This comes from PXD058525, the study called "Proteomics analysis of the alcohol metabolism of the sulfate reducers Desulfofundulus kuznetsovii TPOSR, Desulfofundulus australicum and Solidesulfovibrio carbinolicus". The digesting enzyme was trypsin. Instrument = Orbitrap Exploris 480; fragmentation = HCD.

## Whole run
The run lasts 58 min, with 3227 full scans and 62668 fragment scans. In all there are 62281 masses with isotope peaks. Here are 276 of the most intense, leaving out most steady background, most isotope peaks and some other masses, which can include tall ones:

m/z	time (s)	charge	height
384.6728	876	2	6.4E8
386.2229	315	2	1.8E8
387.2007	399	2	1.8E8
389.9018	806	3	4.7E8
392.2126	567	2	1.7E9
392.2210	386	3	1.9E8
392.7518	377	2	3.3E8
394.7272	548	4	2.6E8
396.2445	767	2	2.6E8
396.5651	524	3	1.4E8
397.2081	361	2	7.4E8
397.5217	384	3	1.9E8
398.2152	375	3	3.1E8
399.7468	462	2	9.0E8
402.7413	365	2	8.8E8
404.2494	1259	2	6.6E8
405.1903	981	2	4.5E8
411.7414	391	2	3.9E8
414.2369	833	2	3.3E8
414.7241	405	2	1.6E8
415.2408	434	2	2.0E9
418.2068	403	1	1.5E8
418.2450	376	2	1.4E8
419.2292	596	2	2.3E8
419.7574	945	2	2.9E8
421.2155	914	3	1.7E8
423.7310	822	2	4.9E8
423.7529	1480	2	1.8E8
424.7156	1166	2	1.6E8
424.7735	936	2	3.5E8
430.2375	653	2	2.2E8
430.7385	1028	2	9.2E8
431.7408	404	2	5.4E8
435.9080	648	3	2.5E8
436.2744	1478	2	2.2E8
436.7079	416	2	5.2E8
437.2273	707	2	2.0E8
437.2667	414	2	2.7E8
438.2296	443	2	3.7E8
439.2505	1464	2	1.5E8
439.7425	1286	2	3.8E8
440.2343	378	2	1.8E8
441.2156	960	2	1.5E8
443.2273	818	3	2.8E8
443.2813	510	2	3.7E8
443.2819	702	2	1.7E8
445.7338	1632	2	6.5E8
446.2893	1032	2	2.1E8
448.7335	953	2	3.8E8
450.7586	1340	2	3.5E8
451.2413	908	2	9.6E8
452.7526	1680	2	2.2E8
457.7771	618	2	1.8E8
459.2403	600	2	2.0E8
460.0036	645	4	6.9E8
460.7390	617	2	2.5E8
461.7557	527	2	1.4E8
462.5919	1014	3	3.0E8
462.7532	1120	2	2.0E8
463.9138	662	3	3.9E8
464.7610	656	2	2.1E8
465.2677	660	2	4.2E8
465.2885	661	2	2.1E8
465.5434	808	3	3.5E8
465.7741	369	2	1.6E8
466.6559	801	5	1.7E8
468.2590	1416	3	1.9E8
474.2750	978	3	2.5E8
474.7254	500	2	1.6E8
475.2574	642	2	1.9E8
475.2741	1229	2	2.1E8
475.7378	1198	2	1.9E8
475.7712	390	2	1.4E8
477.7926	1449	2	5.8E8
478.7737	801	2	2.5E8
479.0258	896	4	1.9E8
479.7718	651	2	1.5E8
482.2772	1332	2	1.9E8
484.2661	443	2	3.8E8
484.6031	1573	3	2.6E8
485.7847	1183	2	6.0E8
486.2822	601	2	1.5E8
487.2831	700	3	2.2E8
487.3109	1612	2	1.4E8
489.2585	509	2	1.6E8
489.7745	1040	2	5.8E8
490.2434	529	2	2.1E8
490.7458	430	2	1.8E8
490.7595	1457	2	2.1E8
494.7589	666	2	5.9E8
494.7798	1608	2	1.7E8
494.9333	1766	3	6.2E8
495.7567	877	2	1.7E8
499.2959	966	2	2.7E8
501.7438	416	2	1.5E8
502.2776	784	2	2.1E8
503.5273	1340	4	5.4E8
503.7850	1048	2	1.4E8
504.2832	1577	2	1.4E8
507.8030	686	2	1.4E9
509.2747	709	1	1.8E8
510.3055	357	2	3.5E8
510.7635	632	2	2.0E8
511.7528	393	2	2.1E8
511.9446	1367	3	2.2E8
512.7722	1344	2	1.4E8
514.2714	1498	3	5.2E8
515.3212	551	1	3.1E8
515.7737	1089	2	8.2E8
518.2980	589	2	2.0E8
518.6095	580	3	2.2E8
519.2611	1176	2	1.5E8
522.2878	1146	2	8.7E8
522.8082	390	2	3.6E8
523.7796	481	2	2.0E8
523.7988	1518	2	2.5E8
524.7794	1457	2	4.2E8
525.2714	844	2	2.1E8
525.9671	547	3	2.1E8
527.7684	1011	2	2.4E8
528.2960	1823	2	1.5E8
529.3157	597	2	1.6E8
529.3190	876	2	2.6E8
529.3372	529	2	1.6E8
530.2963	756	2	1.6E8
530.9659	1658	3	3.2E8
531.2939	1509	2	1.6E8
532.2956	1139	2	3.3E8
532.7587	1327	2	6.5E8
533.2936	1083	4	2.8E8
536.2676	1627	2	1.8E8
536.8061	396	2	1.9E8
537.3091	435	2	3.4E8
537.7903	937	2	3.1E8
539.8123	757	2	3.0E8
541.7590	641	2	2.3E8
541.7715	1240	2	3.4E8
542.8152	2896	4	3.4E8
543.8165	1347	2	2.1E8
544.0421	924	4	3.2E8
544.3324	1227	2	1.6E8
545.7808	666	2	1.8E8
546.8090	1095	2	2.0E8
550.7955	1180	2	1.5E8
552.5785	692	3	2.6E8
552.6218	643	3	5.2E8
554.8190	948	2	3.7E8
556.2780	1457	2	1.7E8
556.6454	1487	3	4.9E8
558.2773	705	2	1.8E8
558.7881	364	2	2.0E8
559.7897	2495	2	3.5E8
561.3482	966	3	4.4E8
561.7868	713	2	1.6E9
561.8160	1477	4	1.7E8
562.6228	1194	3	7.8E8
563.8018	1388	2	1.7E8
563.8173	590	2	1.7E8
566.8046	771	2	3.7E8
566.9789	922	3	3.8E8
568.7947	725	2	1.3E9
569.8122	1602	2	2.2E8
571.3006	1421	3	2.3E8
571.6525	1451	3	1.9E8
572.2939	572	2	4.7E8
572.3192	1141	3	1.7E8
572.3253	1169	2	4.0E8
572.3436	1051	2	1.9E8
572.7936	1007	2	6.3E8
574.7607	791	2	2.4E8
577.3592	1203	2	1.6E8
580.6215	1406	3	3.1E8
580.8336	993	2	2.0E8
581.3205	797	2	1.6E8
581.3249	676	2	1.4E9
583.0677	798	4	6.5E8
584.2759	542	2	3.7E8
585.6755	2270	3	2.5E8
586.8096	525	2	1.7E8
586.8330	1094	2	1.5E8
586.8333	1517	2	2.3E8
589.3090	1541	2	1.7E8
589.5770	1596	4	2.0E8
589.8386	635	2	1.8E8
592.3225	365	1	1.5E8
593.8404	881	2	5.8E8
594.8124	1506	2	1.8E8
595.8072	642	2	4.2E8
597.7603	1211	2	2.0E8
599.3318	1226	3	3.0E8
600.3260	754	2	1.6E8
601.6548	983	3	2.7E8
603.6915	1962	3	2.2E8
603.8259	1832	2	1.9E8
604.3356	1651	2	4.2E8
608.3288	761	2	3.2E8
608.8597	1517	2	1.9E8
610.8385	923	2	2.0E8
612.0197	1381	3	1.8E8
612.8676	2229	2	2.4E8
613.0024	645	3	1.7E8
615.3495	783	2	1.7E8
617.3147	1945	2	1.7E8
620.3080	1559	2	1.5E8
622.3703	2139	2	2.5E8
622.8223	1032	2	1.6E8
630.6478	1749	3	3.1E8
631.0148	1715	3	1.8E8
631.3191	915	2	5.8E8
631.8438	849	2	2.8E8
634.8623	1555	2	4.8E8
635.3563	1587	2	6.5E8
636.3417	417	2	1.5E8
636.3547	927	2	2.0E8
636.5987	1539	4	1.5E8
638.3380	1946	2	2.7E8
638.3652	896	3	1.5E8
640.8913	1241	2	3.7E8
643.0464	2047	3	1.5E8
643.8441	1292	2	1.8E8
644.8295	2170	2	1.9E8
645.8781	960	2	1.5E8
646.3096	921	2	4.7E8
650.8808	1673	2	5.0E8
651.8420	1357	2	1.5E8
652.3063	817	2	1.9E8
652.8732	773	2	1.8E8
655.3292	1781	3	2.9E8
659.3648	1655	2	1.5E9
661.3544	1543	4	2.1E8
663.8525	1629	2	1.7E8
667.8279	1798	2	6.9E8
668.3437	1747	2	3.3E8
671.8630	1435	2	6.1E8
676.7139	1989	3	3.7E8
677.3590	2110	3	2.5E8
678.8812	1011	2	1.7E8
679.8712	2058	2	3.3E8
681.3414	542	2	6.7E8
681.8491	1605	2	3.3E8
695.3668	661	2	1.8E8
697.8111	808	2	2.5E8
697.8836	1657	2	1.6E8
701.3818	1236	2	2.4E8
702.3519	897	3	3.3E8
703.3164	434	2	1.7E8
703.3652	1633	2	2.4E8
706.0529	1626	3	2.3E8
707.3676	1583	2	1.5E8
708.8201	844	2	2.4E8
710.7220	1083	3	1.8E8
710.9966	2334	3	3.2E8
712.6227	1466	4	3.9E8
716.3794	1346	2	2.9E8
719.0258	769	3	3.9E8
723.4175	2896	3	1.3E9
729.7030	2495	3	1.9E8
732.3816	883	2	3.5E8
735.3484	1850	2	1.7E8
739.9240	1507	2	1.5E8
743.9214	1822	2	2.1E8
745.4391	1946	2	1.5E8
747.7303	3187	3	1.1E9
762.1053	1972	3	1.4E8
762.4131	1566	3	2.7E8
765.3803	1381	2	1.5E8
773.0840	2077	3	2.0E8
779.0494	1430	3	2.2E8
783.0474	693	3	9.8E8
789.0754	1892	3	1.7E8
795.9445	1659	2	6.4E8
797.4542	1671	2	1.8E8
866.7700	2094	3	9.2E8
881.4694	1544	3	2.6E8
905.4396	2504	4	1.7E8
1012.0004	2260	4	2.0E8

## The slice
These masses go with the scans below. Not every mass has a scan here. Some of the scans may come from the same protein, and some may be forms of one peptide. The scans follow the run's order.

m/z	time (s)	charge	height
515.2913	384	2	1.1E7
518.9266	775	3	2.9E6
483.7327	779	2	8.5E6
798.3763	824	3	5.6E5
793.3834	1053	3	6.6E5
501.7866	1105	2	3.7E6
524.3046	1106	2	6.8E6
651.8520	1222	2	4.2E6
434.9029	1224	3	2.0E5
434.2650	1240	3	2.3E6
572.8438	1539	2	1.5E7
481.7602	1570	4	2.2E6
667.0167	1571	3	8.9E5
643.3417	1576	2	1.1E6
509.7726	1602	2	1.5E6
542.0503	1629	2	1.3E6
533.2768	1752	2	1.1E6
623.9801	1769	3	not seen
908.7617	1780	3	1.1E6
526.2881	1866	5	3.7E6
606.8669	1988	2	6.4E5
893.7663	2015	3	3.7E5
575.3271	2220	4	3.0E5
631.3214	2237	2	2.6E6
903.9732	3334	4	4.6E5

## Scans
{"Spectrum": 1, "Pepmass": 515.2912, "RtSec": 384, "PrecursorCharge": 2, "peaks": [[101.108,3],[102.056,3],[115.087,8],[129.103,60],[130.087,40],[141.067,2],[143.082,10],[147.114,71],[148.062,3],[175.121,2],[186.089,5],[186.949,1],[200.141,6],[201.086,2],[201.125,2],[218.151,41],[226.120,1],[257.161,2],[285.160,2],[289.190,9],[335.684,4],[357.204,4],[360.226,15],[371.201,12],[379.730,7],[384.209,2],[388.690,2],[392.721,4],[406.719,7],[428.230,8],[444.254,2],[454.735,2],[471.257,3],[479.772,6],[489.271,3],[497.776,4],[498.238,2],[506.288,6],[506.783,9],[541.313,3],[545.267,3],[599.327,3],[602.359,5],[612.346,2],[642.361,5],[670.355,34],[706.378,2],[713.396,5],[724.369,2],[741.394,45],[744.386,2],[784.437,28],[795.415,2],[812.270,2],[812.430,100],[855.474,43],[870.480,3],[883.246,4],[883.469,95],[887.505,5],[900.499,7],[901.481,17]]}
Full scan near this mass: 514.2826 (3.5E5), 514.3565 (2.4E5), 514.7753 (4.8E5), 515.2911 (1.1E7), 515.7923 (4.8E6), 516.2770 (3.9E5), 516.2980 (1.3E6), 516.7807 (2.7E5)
Peak annotations:
y1 147.11
y2 218.15
y3 289.19
y4 360.23
y5 489.27
y6 602.36
y7^2 379.73
y8 887.51
y8^2 444.25
y9^2 479.77
b2 143.08
b4 428.23
b5 541.31
b6 670.36
b6^2 335.68
b7 741.39
b7^2 371.20
b8 812.43
b8^2 406.72
b9 883.47
y1-18 129.10
y1-17 130.09
y2-18 200.14
y2-17 201.13
y5-18 471.26
y8-17 870.48
b7-17 724.37
a2 115.09
a6 642.36
a7 713.40
a8 784.44
a9 855.47
parent-18^2 506.29
parent-17^2 506.78
int AE 201.09
immonium K 101.11
immonium E 102.06
Hits:
- AAERIEAAAK - 0.99

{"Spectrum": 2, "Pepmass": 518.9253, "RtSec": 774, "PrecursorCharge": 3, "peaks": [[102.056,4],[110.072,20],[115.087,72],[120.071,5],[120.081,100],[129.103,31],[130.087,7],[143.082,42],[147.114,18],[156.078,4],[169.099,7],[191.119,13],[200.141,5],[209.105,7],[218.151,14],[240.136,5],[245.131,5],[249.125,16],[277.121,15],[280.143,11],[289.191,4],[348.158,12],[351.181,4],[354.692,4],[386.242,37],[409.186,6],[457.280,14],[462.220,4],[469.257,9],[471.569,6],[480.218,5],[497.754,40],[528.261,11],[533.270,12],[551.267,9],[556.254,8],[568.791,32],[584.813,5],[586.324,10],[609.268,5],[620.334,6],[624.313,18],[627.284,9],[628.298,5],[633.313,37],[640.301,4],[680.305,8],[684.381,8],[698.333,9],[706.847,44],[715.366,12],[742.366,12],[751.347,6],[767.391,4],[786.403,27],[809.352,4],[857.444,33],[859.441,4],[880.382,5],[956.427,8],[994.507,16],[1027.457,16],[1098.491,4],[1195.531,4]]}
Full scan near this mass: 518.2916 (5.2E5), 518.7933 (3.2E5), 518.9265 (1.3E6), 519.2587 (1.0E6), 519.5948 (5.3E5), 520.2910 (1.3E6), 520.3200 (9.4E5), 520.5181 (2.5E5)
Peak annotations:
y1 147.11
y2 218.15
y3 289.19
y4 386.24
y5 457.28
y6 586.32
y7 715.37
y8 786.40
y9 857.44
y10 994.51
y10^2 497.75
y11^2 533.27
y12^2 568.79
y13^2 633.31
y14^2 706.85
y14^3 471.57
y15^2 742.37
b2 143.08
b7 698.33
b11 1098.49
y1-18 129.10
y1-17 130.09
y2-18 200.14
y13-18^2 624.31
a2 115.09
int AP 169.10
int AH 209.11
int APA 240.14
int FE-28 249.13
int FE 277.12
int AAH 280.14
int AFE 348.16
int AAHA 351.18
int EAAH 409.19
immonium E 102.06
immonium H 110.07
immonium F 120.08
Hits:
- AAFEAAHAAEEAPAAK - 0.99

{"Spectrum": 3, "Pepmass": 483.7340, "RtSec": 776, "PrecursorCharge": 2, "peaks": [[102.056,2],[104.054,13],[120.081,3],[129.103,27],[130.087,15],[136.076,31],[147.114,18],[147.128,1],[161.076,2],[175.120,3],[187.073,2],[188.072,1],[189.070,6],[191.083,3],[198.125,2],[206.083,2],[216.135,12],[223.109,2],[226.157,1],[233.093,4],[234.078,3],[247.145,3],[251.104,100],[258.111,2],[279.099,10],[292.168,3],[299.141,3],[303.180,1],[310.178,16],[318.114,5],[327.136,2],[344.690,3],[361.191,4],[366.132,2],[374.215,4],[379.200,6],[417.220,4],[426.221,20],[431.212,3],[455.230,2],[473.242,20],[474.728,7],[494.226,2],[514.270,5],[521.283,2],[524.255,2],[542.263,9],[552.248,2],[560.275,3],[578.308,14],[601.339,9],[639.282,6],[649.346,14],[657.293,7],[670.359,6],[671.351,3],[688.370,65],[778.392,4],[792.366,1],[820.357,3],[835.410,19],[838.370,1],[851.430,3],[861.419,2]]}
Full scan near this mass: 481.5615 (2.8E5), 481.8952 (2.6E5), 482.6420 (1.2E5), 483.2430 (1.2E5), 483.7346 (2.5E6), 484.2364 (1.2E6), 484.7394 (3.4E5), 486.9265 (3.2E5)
Peak annotations:
y1 175.12
y2 303.18
y3 374.22
y4 521.28
y5 578.31
y6 649.35
y7 778.39
y8 835.41
b2 189.07
b3 318.11
a2 161.08
parent-18^2 474.73
immonium E 102.06
immonium M 104.05
immonium F 120.08
Hits:
- MGEAGFAQR - 0.90
Further peaks fit a co-eluting peptide: DYSKYYK [z=2] - y1 147.11, b2 279.10, y2 310.18, b3 366.13, y3 473.24, b4 494.23, y4 601.34, b5 657.29, y5 688.37, b6 820.36, y6 851.43

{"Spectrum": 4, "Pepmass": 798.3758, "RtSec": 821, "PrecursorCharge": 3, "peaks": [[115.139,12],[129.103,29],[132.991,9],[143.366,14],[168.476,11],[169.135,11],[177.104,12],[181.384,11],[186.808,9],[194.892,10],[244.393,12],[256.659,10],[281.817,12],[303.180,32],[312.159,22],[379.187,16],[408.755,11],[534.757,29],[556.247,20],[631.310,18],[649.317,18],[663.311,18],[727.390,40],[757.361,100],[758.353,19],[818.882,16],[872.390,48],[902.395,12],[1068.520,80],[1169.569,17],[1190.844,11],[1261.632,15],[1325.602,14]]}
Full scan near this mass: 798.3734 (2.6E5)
Peak annotations:
y2 303.18
y6 757.36
y6^2 379.19
y7 872.39
y9 1068.52
y9^2 534.76
y10 1169.57
b10^2 556.25
b12 1325.60
b12^2 663.31
b15^2 818.88
a2 177.10
int PVD 312.16
Hits:
- GFKDSM[+15.9949]GEKDITPVDPQNDQR - 0.90

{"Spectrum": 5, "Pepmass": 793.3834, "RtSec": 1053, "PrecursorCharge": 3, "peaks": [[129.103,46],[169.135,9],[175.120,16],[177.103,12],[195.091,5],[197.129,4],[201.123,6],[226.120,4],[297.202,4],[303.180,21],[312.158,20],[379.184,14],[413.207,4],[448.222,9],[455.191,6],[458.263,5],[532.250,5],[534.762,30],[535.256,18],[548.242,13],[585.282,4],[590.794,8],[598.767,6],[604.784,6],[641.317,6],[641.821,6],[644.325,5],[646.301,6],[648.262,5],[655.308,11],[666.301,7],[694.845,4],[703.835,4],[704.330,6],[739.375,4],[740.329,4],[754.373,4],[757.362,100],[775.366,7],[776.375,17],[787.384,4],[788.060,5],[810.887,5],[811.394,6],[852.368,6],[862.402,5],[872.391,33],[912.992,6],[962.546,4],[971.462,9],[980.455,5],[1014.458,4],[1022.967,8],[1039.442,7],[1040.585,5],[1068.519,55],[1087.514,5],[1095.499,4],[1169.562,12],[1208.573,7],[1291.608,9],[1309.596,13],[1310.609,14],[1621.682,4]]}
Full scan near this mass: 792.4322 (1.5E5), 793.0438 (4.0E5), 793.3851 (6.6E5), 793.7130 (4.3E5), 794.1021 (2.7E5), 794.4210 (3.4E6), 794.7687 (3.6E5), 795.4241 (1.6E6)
Peak annotations:
y1 175.12
y2 303.18
y4 532.25
y6 757.36
y6^2 379.18
y7 872.39
y8 971.46
y9 1068.52
y9^2 534.76
y10 1169.56
y10^2 585.28
y11^2 641.82
y18^2 1022.97
b4 448.22
b5 535.26
b6 666.30
b8 852.37
b9 980.46
b10 1095.50
b10^2 548.24
b11 1208.57
b11^2 604.78
b12 1309.60
b12^2 655.31
b13^2 703.84
b15^2 810.89
y6-17 740.33
y13-18^2 754.37
y18-17^2 1014.46
b12-18 1291.61
b12-18^2 646.30
b13-18^2 694.85
a2 177.10
parent-17^3 787.38
int PV-28 169.14
int PV 197.13
int PQ 226.12
int PVD 312.16
int TPVD 413.21
int DPQN 455.19
int KDIT 458.26
b13^2+i 704.33
b15^2+i 811.39
b12+i 1310.61
Hits:
- GFKDSMGEKDITPVDPQNDQR with an M+1 precursor - 0.99

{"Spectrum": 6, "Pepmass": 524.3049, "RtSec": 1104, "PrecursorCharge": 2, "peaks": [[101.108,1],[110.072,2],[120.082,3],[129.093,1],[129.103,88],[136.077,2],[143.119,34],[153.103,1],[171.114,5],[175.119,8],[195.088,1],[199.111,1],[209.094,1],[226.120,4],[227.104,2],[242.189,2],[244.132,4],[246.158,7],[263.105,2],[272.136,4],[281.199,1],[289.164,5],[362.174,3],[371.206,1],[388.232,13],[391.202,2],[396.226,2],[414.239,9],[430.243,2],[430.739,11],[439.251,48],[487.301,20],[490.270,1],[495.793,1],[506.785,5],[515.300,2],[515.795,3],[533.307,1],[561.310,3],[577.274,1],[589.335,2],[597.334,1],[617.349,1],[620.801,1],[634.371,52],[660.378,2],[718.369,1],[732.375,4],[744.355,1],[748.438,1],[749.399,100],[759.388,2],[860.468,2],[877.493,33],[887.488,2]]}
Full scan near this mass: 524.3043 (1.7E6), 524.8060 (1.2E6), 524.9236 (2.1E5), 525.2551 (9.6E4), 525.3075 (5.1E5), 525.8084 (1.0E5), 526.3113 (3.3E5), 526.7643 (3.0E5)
Peak annotations:
y1 175.12
y2 289.16
y3 388.23
y4 487.30
y5 634.37
y6 749.40
y7 877.49
y7^2 439.25
y8^2 495.79
b2 171.11
b4 414.24
b5 561.31
b6 660.38
y2-17 272.14
y3-17 371.21
y5-17 617.35
y6-17 732.38
y7-17 860.47
y7-18^2 430.24
y7-17^2 430.74
b2-18 153.10
b3-18 281.20
b4-18 396.23
b4-17^2 199.11
a2 143.12
parent-18^2 515.30
parent-17^2 515.80
int IK 242.19
int KD 244.13
int DF 263.11
int DFV 362.17
int KDF 391.20
int KDFV 490.27
immonium K 101.11
immonium F 120.08
Hits:
- GIKDFVVNR - 0.99

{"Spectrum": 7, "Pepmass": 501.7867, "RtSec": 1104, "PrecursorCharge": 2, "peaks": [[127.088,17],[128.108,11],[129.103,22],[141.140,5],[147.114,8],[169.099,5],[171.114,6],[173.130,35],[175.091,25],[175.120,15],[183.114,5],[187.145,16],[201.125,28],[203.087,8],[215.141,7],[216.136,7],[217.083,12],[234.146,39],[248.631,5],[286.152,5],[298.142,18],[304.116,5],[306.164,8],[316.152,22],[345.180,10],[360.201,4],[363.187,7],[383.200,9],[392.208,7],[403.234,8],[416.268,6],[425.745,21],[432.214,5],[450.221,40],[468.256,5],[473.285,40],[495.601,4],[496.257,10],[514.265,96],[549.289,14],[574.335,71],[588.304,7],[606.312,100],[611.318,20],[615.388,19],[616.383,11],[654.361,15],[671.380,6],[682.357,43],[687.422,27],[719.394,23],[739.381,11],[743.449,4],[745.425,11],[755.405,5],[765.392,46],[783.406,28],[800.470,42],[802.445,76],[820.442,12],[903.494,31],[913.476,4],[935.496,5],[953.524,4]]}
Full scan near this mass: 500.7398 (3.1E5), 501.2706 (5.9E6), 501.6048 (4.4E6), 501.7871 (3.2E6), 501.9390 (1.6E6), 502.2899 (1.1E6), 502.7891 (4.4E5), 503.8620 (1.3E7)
Peak annotations:
y1 175.12
y4 416.27
y5 473.29
y6 574.34
y7 687.42
y8 802.45
y9 903.49
b2 201.13
b3 316.15
b2-18 183.11
b3-18 298.14
a2 173.13
Hits:
- VTDLTGGLAR - 0.99
Further peaks fit a co-eluting peptide: ERIDPATLGVSESK [z=3] - y1 147.11, y2 234.15, b2 286.15, y3 363.19, y4 450.22, b4 514.27, y5 549.29, y6 606.31, b5 611.32, b6 682.36, y7 719.39, b7 783.41, y8 820.44

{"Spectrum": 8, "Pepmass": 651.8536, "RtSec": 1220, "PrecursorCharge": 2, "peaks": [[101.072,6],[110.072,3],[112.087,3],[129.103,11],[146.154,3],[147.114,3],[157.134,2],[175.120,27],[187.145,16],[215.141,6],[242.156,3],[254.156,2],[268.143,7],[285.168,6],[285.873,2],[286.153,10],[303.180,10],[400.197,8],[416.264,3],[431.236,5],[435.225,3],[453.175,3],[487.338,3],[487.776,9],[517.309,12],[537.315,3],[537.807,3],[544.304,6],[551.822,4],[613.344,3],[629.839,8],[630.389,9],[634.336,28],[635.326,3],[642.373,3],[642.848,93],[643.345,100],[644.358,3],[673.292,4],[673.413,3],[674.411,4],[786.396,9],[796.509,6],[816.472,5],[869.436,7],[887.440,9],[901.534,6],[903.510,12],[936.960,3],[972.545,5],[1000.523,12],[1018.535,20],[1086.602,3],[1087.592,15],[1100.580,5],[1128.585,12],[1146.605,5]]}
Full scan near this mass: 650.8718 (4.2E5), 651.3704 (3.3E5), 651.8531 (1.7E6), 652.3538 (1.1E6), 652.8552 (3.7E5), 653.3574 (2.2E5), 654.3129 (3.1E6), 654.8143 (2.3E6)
Peak annotations:
y1 175.12
y2 303.18
y3 416.26
y4 517.31
y5 630.39
y6 816.47
y7 903.51
y8 1018.54
b2 285.17
b3 400.20
b6 786.40
b7 887.44
b8 1000.52
b9 1128.59
y2-17 286.15
b2-17 268.14
b7-18 869.44
b7-18^2 435.23
a1 101.07
parent-18^2 642.85
parent-17^2 643.35
int IT-28 187.15
int IT 215.14
immonium R-17 112.09
Hits:
- QRDSWITIQR - 0.99

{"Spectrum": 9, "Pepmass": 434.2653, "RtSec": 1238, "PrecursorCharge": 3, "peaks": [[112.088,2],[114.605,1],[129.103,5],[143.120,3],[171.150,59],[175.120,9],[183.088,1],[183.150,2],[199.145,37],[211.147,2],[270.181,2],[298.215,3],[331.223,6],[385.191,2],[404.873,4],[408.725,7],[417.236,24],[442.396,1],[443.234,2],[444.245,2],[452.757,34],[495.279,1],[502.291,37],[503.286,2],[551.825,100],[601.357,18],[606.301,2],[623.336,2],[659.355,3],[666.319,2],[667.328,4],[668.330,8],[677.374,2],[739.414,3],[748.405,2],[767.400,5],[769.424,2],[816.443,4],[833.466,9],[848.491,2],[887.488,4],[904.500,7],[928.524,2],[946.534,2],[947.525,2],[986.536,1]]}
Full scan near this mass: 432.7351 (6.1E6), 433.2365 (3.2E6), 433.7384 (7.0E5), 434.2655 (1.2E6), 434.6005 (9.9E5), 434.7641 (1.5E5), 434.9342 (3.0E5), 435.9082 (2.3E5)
Peak annotations:
y1 175.12
y2 331.22
y4 623.34
y6 833.47
y6^2 417.24
y7 904.50
y7^2 452.76
y8^2 502.29
y9^2 551.83
y10^2 601.36
b2 199.15
b3 298.22
y4-17 606.30
y6-17 816.44
y6-17^2 408.73
y7-17^2 444.25
a2 171.15
int PL-28 183.15
int PL 211.15
int VVA 270.18
int PLYER 659.36
immonium R-17 112.09
Hits:
- VVVVAPLYERR - 0.99

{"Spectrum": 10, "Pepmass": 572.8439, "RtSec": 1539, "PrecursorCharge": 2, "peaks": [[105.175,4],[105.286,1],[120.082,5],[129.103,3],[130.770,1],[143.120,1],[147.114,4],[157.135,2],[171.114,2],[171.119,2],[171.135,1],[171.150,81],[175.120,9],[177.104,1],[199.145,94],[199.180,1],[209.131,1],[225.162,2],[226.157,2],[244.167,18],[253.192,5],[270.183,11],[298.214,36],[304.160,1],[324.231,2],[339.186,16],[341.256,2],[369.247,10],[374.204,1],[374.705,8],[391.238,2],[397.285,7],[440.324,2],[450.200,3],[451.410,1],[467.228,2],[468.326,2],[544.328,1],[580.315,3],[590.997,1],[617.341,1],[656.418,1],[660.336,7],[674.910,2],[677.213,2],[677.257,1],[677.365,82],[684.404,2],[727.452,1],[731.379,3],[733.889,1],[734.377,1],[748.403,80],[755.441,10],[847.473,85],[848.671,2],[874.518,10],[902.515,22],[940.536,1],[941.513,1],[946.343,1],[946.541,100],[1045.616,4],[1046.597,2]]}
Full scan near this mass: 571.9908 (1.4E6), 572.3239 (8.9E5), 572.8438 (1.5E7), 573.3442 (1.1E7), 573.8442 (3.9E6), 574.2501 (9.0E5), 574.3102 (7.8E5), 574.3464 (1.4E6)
Relative to scan 9, the neutral mass is about 156.10 Da lighter. The peaks in common include that scan's b2, b3 and y1. Shifted by that mass, divided by the ion's charge: that scan's y4 to 467.23 (y3 here), y6 to 677.37 (y5 here), y6^2 to 339.19 (y5^2 here), y7 to 748.40 (y6 here), y7^2 to 374.71 (y6^2 here).
Peak annotations:
y1 175.12
y2 304.16
y3 467.23
y4 580.32
y5 677.37
y5^2 339.19
y6 748.40
y6^2 374.71
y7 847.47
y8 946.54
y9 1045.62
b2 199.15
b3 298.21
b4 397.29
b5 468.33
y3-17 450.20
y5-17 660.34
y6-17 731.38
a2 171.15
a5 440.32
int VA-28 143.12
int VA 171.11
int VVA 270.18
Hits:
- VVVVAPLYER - 0.99

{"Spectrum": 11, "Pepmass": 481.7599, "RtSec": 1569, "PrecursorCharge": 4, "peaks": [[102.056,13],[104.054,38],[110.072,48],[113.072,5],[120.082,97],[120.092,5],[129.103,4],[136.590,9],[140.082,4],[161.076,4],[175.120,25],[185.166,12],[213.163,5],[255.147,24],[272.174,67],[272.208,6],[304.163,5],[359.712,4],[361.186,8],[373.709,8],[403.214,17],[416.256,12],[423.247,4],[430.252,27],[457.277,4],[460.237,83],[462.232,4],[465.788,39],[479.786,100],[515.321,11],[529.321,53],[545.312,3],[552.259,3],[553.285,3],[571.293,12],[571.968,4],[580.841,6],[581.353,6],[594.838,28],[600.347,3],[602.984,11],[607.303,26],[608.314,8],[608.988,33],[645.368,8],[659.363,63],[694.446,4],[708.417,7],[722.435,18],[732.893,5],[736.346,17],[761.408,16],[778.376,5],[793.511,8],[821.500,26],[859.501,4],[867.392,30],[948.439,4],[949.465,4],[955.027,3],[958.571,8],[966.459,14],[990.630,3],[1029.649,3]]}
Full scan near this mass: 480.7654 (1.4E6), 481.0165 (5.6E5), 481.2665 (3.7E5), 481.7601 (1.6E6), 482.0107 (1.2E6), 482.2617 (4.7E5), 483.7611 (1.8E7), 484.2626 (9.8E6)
Peak annotations:
y1 175.12
y2 272.17
y2^2 136.59
y3 403.21
y4 460.24
y5 607.30
y6 736.35
y7 867.39
y8 966.46
y9^2 552.26
y14^2 778.38
y15^3 571.29
y16^3 608.99
b2 213.16
b7 708.42
b8 821.50
b9 958.57
b9^2 479.79
b10^2 529.32
b11^2 594.84
b12^2 659.36
b13^2 732.89
b14^2 761.41
y2-17 255.15
y8-18 948.44
a2 185.17
a8 793.51
immonium E 102.06
immonium M 104.05
immonium H 110.07
immonium F 120.08
Hits:
- VLRPGGQLHVMEFGMPR - 0.99

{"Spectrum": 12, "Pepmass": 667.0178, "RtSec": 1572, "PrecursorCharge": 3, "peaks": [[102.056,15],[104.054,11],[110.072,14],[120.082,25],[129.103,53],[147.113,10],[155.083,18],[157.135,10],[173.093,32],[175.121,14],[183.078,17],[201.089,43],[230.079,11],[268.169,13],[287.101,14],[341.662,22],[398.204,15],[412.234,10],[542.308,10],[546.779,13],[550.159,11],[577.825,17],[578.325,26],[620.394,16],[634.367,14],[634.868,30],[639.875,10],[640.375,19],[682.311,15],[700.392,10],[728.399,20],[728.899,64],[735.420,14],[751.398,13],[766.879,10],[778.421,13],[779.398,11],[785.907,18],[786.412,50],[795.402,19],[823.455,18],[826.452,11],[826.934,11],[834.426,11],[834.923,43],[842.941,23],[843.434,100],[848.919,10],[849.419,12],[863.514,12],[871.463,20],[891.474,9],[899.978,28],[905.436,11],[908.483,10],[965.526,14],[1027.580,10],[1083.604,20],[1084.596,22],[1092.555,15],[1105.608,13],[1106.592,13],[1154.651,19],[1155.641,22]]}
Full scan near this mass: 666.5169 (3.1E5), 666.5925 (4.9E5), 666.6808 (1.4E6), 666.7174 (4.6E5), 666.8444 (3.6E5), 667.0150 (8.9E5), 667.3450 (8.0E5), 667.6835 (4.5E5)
Peak annotations:
y1 147.11
y5 620.39
y6 735.42
y7 863.51
y9 1083.60
y9^2 542.31
y10 1154.65
y10^2 577.83
y11^2 634.37
y13^2 728.40
y14^2 785.91
y15^2 842.94
b2 201.09
y1-18 129.10
y15-17^2 834.43
b2-18 183.08
a1 102.06
a2 173.09
int NDG 287.10
immonium M 104.05
immonium F 120.08
y10^2+i 578.33
y11^2+i 634.87
y13^2+i 728.90
y14^2+i 786.41
y15-17^2+i 834.92
Hits:
- EAINDGMIAGYKDGFLRK with an M+1 precursor - 0.85
- EAIN[+0.9840]DGMIAGYKDGFLRK - 0.10
A deamidated peptide is hard to tell from a heavier isotope of the unmodified one.

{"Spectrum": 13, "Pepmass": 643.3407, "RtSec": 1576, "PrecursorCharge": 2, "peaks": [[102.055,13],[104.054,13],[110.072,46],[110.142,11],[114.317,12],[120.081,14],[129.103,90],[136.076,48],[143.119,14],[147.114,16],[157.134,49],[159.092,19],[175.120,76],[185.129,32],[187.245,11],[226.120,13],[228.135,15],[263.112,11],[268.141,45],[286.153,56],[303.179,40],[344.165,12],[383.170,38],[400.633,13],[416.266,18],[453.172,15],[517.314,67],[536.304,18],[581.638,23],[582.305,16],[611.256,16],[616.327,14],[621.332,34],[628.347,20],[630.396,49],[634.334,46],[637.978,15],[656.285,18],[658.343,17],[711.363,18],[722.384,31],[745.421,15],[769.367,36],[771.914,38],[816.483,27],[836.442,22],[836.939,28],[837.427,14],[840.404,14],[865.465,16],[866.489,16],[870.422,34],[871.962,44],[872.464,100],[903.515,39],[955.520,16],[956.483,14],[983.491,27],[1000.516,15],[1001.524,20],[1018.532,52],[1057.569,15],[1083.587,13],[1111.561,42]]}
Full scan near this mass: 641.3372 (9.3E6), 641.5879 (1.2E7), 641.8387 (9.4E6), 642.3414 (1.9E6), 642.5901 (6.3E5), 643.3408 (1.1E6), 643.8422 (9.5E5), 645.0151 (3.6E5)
Compared with scan 8, the neutral mass is about 17.03 Da lighter. Recurring here: scan 8's y1, y2, y3, y4, y5, y6, y7 and y8. Shifted by that mass: scan 8's b2 to 268.14, b3 to 383.17, b6 to 769.37, b7 to 870.42, b8 to 983.49.
Peak annotations:
y1 175.12
y2 303.18
y3 416.27
y4 517.31
y5 630.40
y6 816.48
y7 903.52
y8 1018.53
b2 268.14
b3 383.17
b5 656.29
b6 769.37
b7 870.42
b8 983.49
b9 1111.56
y2-17 286.15
y8-18 1000.52
y8-17 1001.52
b4-17 453.17
parent-18^2 634.33
immonium W 159.09
Hits:
- [-17.0265]-QRDSWITIQR - 0.99

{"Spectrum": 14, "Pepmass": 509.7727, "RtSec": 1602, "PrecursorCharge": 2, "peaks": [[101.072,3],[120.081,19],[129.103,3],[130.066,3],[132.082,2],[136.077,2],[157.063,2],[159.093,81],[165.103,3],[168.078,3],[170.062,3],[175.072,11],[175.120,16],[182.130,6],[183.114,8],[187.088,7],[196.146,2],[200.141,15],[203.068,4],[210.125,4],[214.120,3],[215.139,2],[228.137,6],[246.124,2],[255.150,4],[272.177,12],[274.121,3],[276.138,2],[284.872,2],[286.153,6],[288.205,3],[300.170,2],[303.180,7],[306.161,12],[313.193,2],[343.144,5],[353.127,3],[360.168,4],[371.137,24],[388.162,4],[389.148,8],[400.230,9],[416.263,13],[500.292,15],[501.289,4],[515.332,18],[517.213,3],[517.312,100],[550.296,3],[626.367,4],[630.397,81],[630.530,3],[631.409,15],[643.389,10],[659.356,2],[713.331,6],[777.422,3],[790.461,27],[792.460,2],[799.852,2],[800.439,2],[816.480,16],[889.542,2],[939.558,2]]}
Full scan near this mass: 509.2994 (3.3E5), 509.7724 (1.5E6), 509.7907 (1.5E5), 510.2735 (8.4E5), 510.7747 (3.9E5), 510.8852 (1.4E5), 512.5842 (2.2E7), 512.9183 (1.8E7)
Compared with scan 8, the neutral mass is about 284.16 Da lighter. The peaks in common include that scan's y1, y2, y3, y4, y5 and y6.
Peak annotations:
y1 175.12
y2 303.18
y3 416.26
y4 517.31
y5 630.40
y6 816.48
b2 203.07
b3 389.15
y2-17 286.15
y6-17^2 400.23
b3-18 371.14
a2 175.07
int IT 215.14
int SW-28 246.12
int WI-28 272.18
int SW 274.12
int WI 300.17
immonium Q 101.07
immonium W 159.09
Hits:
- DSWITIQR - 0.99

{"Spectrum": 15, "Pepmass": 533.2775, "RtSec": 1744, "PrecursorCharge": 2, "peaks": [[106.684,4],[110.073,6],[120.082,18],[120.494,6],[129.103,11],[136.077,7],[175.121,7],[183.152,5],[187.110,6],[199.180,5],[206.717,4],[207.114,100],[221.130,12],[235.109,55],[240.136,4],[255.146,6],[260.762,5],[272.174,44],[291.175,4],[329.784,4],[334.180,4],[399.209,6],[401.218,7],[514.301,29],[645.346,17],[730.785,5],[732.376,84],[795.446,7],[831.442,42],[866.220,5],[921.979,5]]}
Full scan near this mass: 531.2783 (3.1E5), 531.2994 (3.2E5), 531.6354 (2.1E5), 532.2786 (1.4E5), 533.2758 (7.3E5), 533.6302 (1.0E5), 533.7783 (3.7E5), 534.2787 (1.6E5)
Peak annotations:
y1 175.12
y2 272.17
y3 401.22
y4 514.30
y5 645.35
y6 732.38
y7 831.44
b2 235.11
b3 334.18
y2-17 255.15
a2 207.11
int VS 187.11
immonium F 120.08
Hits:
- SFVSMIEPR - 0.99

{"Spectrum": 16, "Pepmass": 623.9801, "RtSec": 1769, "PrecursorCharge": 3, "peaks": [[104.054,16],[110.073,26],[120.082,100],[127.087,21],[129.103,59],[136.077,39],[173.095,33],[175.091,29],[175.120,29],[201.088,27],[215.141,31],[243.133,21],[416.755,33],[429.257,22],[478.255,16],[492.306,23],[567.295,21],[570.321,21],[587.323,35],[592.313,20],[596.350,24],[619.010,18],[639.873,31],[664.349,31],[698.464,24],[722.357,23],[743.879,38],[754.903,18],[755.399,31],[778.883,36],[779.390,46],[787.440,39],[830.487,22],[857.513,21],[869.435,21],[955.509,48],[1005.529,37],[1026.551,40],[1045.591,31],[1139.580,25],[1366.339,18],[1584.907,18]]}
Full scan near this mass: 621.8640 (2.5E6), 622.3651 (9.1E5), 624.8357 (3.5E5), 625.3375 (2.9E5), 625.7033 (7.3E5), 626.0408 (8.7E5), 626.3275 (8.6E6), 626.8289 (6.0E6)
Peak annotations:
y1 175.12
y4 492.31
y8 955.51
y8^2 478.26
y9 1026.55
y10^2 570.32
y12^2 664.35
y14^2 778.88
b2 201.09
a2 173.10
immonium M 104.05
immonium F 120.08
immonium Y 136.08
y14^2+i 779.39
Hits:
- EAINDGMIAGYKDGFLR - 0.90

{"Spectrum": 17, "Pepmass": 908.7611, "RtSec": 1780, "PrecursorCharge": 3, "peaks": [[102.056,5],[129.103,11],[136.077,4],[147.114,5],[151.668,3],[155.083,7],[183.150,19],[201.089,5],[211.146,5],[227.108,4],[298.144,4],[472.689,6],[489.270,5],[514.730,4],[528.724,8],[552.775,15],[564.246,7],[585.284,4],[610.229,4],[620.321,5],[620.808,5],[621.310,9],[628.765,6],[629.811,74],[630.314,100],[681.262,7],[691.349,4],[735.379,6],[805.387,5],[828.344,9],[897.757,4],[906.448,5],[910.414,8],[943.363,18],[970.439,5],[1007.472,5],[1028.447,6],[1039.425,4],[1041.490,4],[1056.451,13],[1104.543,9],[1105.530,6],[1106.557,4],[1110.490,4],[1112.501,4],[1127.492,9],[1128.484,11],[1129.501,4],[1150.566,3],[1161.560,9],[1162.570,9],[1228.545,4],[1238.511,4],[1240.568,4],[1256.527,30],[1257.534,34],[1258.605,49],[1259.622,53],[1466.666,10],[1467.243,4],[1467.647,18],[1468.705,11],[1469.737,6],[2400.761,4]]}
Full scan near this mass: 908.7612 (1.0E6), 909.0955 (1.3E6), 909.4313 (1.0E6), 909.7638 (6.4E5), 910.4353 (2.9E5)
Peak annotations:
y1 147.11
y5 489.27
y6 620.32
y7 691.35
y8 805.39
y9 906.45
y11 1104.54
y11^2 552.78
y12 1161.56
y13 1258.61
y13^2 629.81
b5 610.23
b6 681.26
b7 828.34
b8 943.36
b9 1056.45
b9^2 528.72
b10 1127.49
b10^2 564.25
b11 1256.53
b11^2 628.77
b13 1466.67
y1-18 129.10
y13-18^2 620.81
y13-17^2 621.31
y22-18^2 1106.56
b9-17 1039.43
b11-18 1238.51
a9 1028.45
int PG 155.08
int PI-28 183.15
int AE 201.09
int PI 211.15
int AEP 298.14
immonium E 102.06
y13^2+i 630.31
y12+i 1162.57
b11+i 1257.53
Hits:
- NQDHDAFDLAEPIPGPTTNAMAEAAK - 0.99

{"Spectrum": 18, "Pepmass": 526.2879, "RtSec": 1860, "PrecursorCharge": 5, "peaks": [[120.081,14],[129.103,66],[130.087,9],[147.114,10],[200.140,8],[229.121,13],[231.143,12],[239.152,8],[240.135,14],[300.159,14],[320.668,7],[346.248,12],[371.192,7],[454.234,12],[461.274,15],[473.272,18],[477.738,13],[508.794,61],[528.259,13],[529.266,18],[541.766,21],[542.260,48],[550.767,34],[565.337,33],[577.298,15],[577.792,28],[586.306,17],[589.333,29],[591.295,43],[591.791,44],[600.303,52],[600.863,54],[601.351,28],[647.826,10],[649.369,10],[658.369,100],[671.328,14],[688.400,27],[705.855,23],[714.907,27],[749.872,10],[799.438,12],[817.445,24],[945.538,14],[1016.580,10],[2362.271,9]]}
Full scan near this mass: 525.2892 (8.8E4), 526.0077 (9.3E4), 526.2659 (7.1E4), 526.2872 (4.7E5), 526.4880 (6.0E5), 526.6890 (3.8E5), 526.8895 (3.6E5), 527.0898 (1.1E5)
Peak annotations: no ion series assigned
Hits: no peptide assigned

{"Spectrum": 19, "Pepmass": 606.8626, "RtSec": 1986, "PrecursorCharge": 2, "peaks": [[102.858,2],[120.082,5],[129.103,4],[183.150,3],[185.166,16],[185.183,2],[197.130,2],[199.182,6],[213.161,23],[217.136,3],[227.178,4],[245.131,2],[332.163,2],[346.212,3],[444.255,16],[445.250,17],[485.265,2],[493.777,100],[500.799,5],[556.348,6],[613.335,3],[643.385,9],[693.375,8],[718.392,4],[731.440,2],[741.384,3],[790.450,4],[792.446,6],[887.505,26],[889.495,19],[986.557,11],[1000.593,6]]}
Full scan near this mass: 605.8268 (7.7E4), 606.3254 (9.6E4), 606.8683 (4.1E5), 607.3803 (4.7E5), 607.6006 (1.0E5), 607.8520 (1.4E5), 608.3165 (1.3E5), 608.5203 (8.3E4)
Peak annotations:
y6 693.38
y7 792.45
y8 889.50
y8^2 445.25
y9 986.56
y9^2 493.78
b2 227.18
y2-17 245.13
y9-17^2 485.27
a2 199.18
int PV 197.13
immonium F 120.08
Hits:
- ILPPVGNFLSR - 0.90

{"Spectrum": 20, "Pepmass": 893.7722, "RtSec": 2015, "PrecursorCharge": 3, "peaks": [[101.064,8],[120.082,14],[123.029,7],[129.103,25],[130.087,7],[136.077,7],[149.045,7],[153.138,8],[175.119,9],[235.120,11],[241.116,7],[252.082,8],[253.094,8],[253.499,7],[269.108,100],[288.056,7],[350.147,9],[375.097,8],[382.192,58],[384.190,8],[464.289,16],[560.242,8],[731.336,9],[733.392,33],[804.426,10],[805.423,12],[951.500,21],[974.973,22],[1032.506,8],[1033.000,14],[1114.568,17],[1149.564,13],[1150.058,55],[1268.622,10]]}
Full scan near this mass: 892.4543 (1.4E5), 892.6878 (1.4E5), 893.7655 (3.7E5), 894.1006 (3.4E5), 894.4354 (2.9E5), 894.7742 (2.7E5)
Peak annotations:
y4 464.29
y7 733.39
y8 804.43
y9 951.50
y10 1114.57
y17^2 974.97
y18^2 1032.51
y20^2 1149.56
b2 269.11
b3 382.19
b6 731.34
y1-18 129.10
y1-17 130.09
a2 241.12
int PH 235.12
int HD 253.09
int PHD 350.15
int PGFEE 560.24
immonium F 120.08
immonium Y 136.08
y18^2+i 1033.00
Hits:
- MHIPHDPGFEEKFYFAPGDLGFK - 0.90

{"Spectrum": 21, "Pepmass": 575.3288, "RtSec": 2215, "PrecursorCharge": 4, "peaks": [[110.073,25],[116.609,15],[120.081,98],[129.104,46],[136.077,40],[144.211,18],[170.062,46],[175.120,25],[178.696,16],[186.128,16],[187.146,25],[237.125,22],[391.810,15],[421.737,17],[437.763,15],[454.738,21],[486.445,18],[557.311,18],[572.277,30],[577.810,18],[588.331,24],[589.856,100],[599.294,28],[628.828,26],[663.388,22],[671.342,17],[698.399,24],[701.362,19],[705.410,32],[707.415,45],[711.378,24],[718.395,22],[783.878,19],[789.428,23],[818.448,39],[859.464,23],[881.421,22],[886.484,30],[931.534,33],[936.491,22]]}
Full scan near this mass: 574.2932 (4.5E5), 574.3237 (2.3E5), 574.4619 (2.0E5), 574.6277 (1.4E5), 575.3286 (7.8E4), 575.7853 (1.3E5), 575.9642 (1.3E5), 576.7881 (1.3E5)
Peak annotations:
y1 175.12
y6 718.40
y7 789.43
y8 886.48
b11^2 589.86
b12^2 663.39
y6-17 701.36
b13-17^2 698.40
immonium F 120.08
Hits:
- RRPGLTVIGLDFSPAMLEVAR - 0.90

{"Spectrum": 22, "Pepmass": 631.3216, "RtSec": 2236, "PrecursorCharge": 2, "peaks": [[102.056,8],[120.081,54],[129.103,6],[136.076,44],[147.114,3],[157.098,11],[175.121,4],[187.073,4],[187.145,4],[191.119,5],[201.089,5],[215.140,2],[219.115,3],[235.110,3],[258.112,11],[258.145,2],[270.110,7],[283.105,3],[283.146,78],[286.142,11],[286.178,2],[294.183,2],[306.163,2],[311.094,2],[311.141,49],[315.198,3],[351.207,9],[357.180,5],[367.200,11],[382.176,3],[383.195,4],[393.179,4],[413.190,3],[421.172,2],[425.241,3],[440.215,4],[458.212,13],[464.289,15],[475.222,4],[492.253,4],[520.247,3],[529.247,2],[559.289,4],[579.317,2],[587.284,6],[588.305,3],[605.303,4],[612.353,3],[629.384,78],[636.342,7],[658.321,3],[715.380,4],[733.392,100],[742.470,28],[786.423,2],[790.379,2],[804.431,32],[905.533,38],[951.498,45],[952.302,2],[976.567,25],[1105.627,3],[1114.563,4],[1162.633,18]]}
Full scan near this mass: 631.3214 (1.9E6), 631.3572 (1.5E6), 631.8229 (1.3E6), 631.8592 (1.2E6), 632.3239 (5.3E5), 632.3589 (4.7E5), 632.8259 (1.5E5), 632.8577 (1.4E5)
Relative to scan 20, the neutral mass is about 1417.67 Da lighter. Shared peaks include scan 20's y4, y7, y8, y9 and y10.
Peak annotations:
y1 147.11
y2 294.18
y3 351.21
y4 464.29
y5 579.32
y6 636.34
y7 733.39
y7^2 367.20
y8 804.43
y9 951.50
y10 1114.56
b2 311.14
b3 458.21
b4 529.25
y1-18 129.10
y7-18 715.38
y8-18 786.42
a2 283.15
int FA-28 191.12
int FA 219.12
int PGD 270.11
int YFA 382.18
int PGDL 383.20
int PGDLG 440.22
int PGDLGF 587.28
immonium F 120.08
immonium Y 136.08
Hits:
- FYFAPGDLGFK - 0.99
Further peaks fit a co-eluting peptide: VGEAYLPLLMR [z=2] - b2 157.10, y1 175.12, b3 286.14, y2 306.16, b4 357.18, b5 520.25, y5 629.38, y6 742.47, y7 905.53, y8 976.57, y10 1162.63

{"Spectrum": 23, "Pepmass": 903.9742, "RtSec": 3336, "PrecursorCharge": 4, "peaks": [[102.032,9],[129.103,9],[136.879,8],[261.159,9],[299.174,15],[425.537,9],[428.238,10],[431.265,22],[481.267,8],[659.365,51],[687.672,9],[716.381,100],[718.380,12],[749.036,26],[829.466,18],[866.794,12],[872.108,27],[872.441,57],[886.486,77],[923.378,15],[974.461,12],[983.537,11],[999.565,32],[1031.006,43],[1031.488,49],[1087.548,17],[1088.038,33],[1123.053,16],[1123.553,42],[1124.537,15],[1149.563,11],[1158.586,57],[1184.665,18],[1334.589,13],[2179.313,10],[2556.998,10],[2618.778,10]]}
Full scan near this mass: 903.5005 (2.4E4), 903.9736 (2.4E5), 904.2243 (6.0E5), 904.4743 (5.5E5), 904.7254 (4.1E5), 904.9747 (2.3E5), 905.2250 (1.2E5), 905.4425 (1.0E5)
Peak annotations:
y3 261.16
y5 431.27
y7 659.37
y8 716.38
y9 829.47
y10 886.49
y11 999.57
y13 1184.67
b8 923.38
b17^2 974.46
b18^2 1031.01
b18^3 687.67
b19^2 1087.55
b20^2 1123.05
b20^3 749.04
b21^2 1158.59
b24^3 872.11
y1-18 129.10
b21-18^2 1149.56
int AIN 299.17
b24^3+i 872.44
b20^2+i 1123.55
Hits:
- ELDDTHPDPEIAKLEDELLAAINALGIGPMGLGGK - 0.90

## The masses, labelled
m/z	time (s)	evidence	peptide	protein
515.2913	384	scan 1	AAERIEAAAK	Acyltransferase (A0A4P6HMX0)
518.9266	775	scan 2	AAFEAAHAAEEAPAAK	Fumarate hydratase (A0A4P6HYZ6)
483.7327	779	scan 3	MGEAGFAQR	menG
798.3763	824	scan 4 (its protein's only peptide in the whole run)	GFKDSM[+15.9949]GEKDITPVDPQNDQR	tatA (rests on one peptide)
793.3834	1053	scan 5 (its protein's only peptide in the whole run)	GFKDSMGEKDITPVDPQNDQR with an M+1 precursor	tatA (rests on one peptide)
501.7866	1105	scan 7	VTDLTGGLAR	menG
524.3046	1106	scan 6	GIKDFVVNR	Fumarate hydratase (A0A4P6HYZ6)
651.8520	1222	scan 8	QRDSWITIQR	Acyltransferase (A0A4P6HMX0)
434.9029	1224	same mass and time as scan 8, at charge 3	QRDSWITIQR	Acyltransferase (A0A4P6HMX0)
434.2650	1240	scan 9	VVVVAPLYERR	Acyltransferase (A0A4P6HMX0)
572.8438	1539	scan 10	VVVVAPLYER	Acyltransferase (A0A4P6HMX0)
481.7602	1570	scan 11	VLRPGGQLHVMEFGMPR	menG
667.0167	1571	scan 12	EAINDGMIAGYKDGFLRK with an M+1 precursor	Fumarate hydratase (A0A4P6HYZ6)
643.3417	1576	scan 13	[-17.0265]-QRDSWITIQR	Acyltransferase (A0A4P6HMX0)
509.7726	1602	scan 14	DSWITIQR	Acyltransferase (A0A4P6HMX0)
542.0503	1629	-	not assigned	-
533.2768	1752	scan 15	SFVSMIEPR	menG
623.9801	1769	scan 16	EAINDGMIAGYKDGFLR	Fumarate hydratase (A0A4P6HYZ6)
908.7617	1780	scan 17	NQDHDAFDLAEPIPGPTTNAMAEAAK	Acyltransferase (A0A4P6HMX0)
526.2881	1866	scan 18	not assigned	-
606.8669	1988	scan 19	ILPPVGNFLSR	menG
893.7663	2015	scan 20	MHIPHDPGFEEKFYFAPGDLGFK	Acyltransferase (A0A4P6HMX0)
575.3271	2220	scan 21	RRPGLTVIGLDFSPAMLEVAR	menG
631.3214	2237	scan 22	FYFAPGDLGFK	Acyltransferase (A0A4P6HMX0)
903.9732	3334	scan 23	ELDDTHPDPEIAKLEDELLAAINALGIGPMGLGGK	Fumarate hydratase (A0A4P6HYZ6)

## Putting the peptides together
- Scans 1, 8, 9, 10, 13, 14, 17, 20 and 22: 8 peptides of Acyltransferase (C3Y92_15525, A0A4P6HMX0, Solidesulfovibrio carbinolicus). These scans cover residues 25-34, 54-79, 83-93, 118-140 and 194-203 of its 295 residues.
- Scans 2, 6, 12, 16 and 23: 5 peptides of Fumarate hydratase (C3Y92_04755, A0A4P6HYZ6, Solidesulfovibrio carbinolicus). These scans cover residues 30-45, 91-108, 165-173 and 209-243 of its 279 residues.
- Scans 3, 7, 11, 15, 19 and 21: 6 peptides of Demethylmenaquinone methyltransferase (menG, A0A4P6HPX6, Solidesulfovibrio carbinolicus). These scans cover residues 35-43, 64-84, 137-153, 168-178, 203-211 and 213-222 of its 229 residues.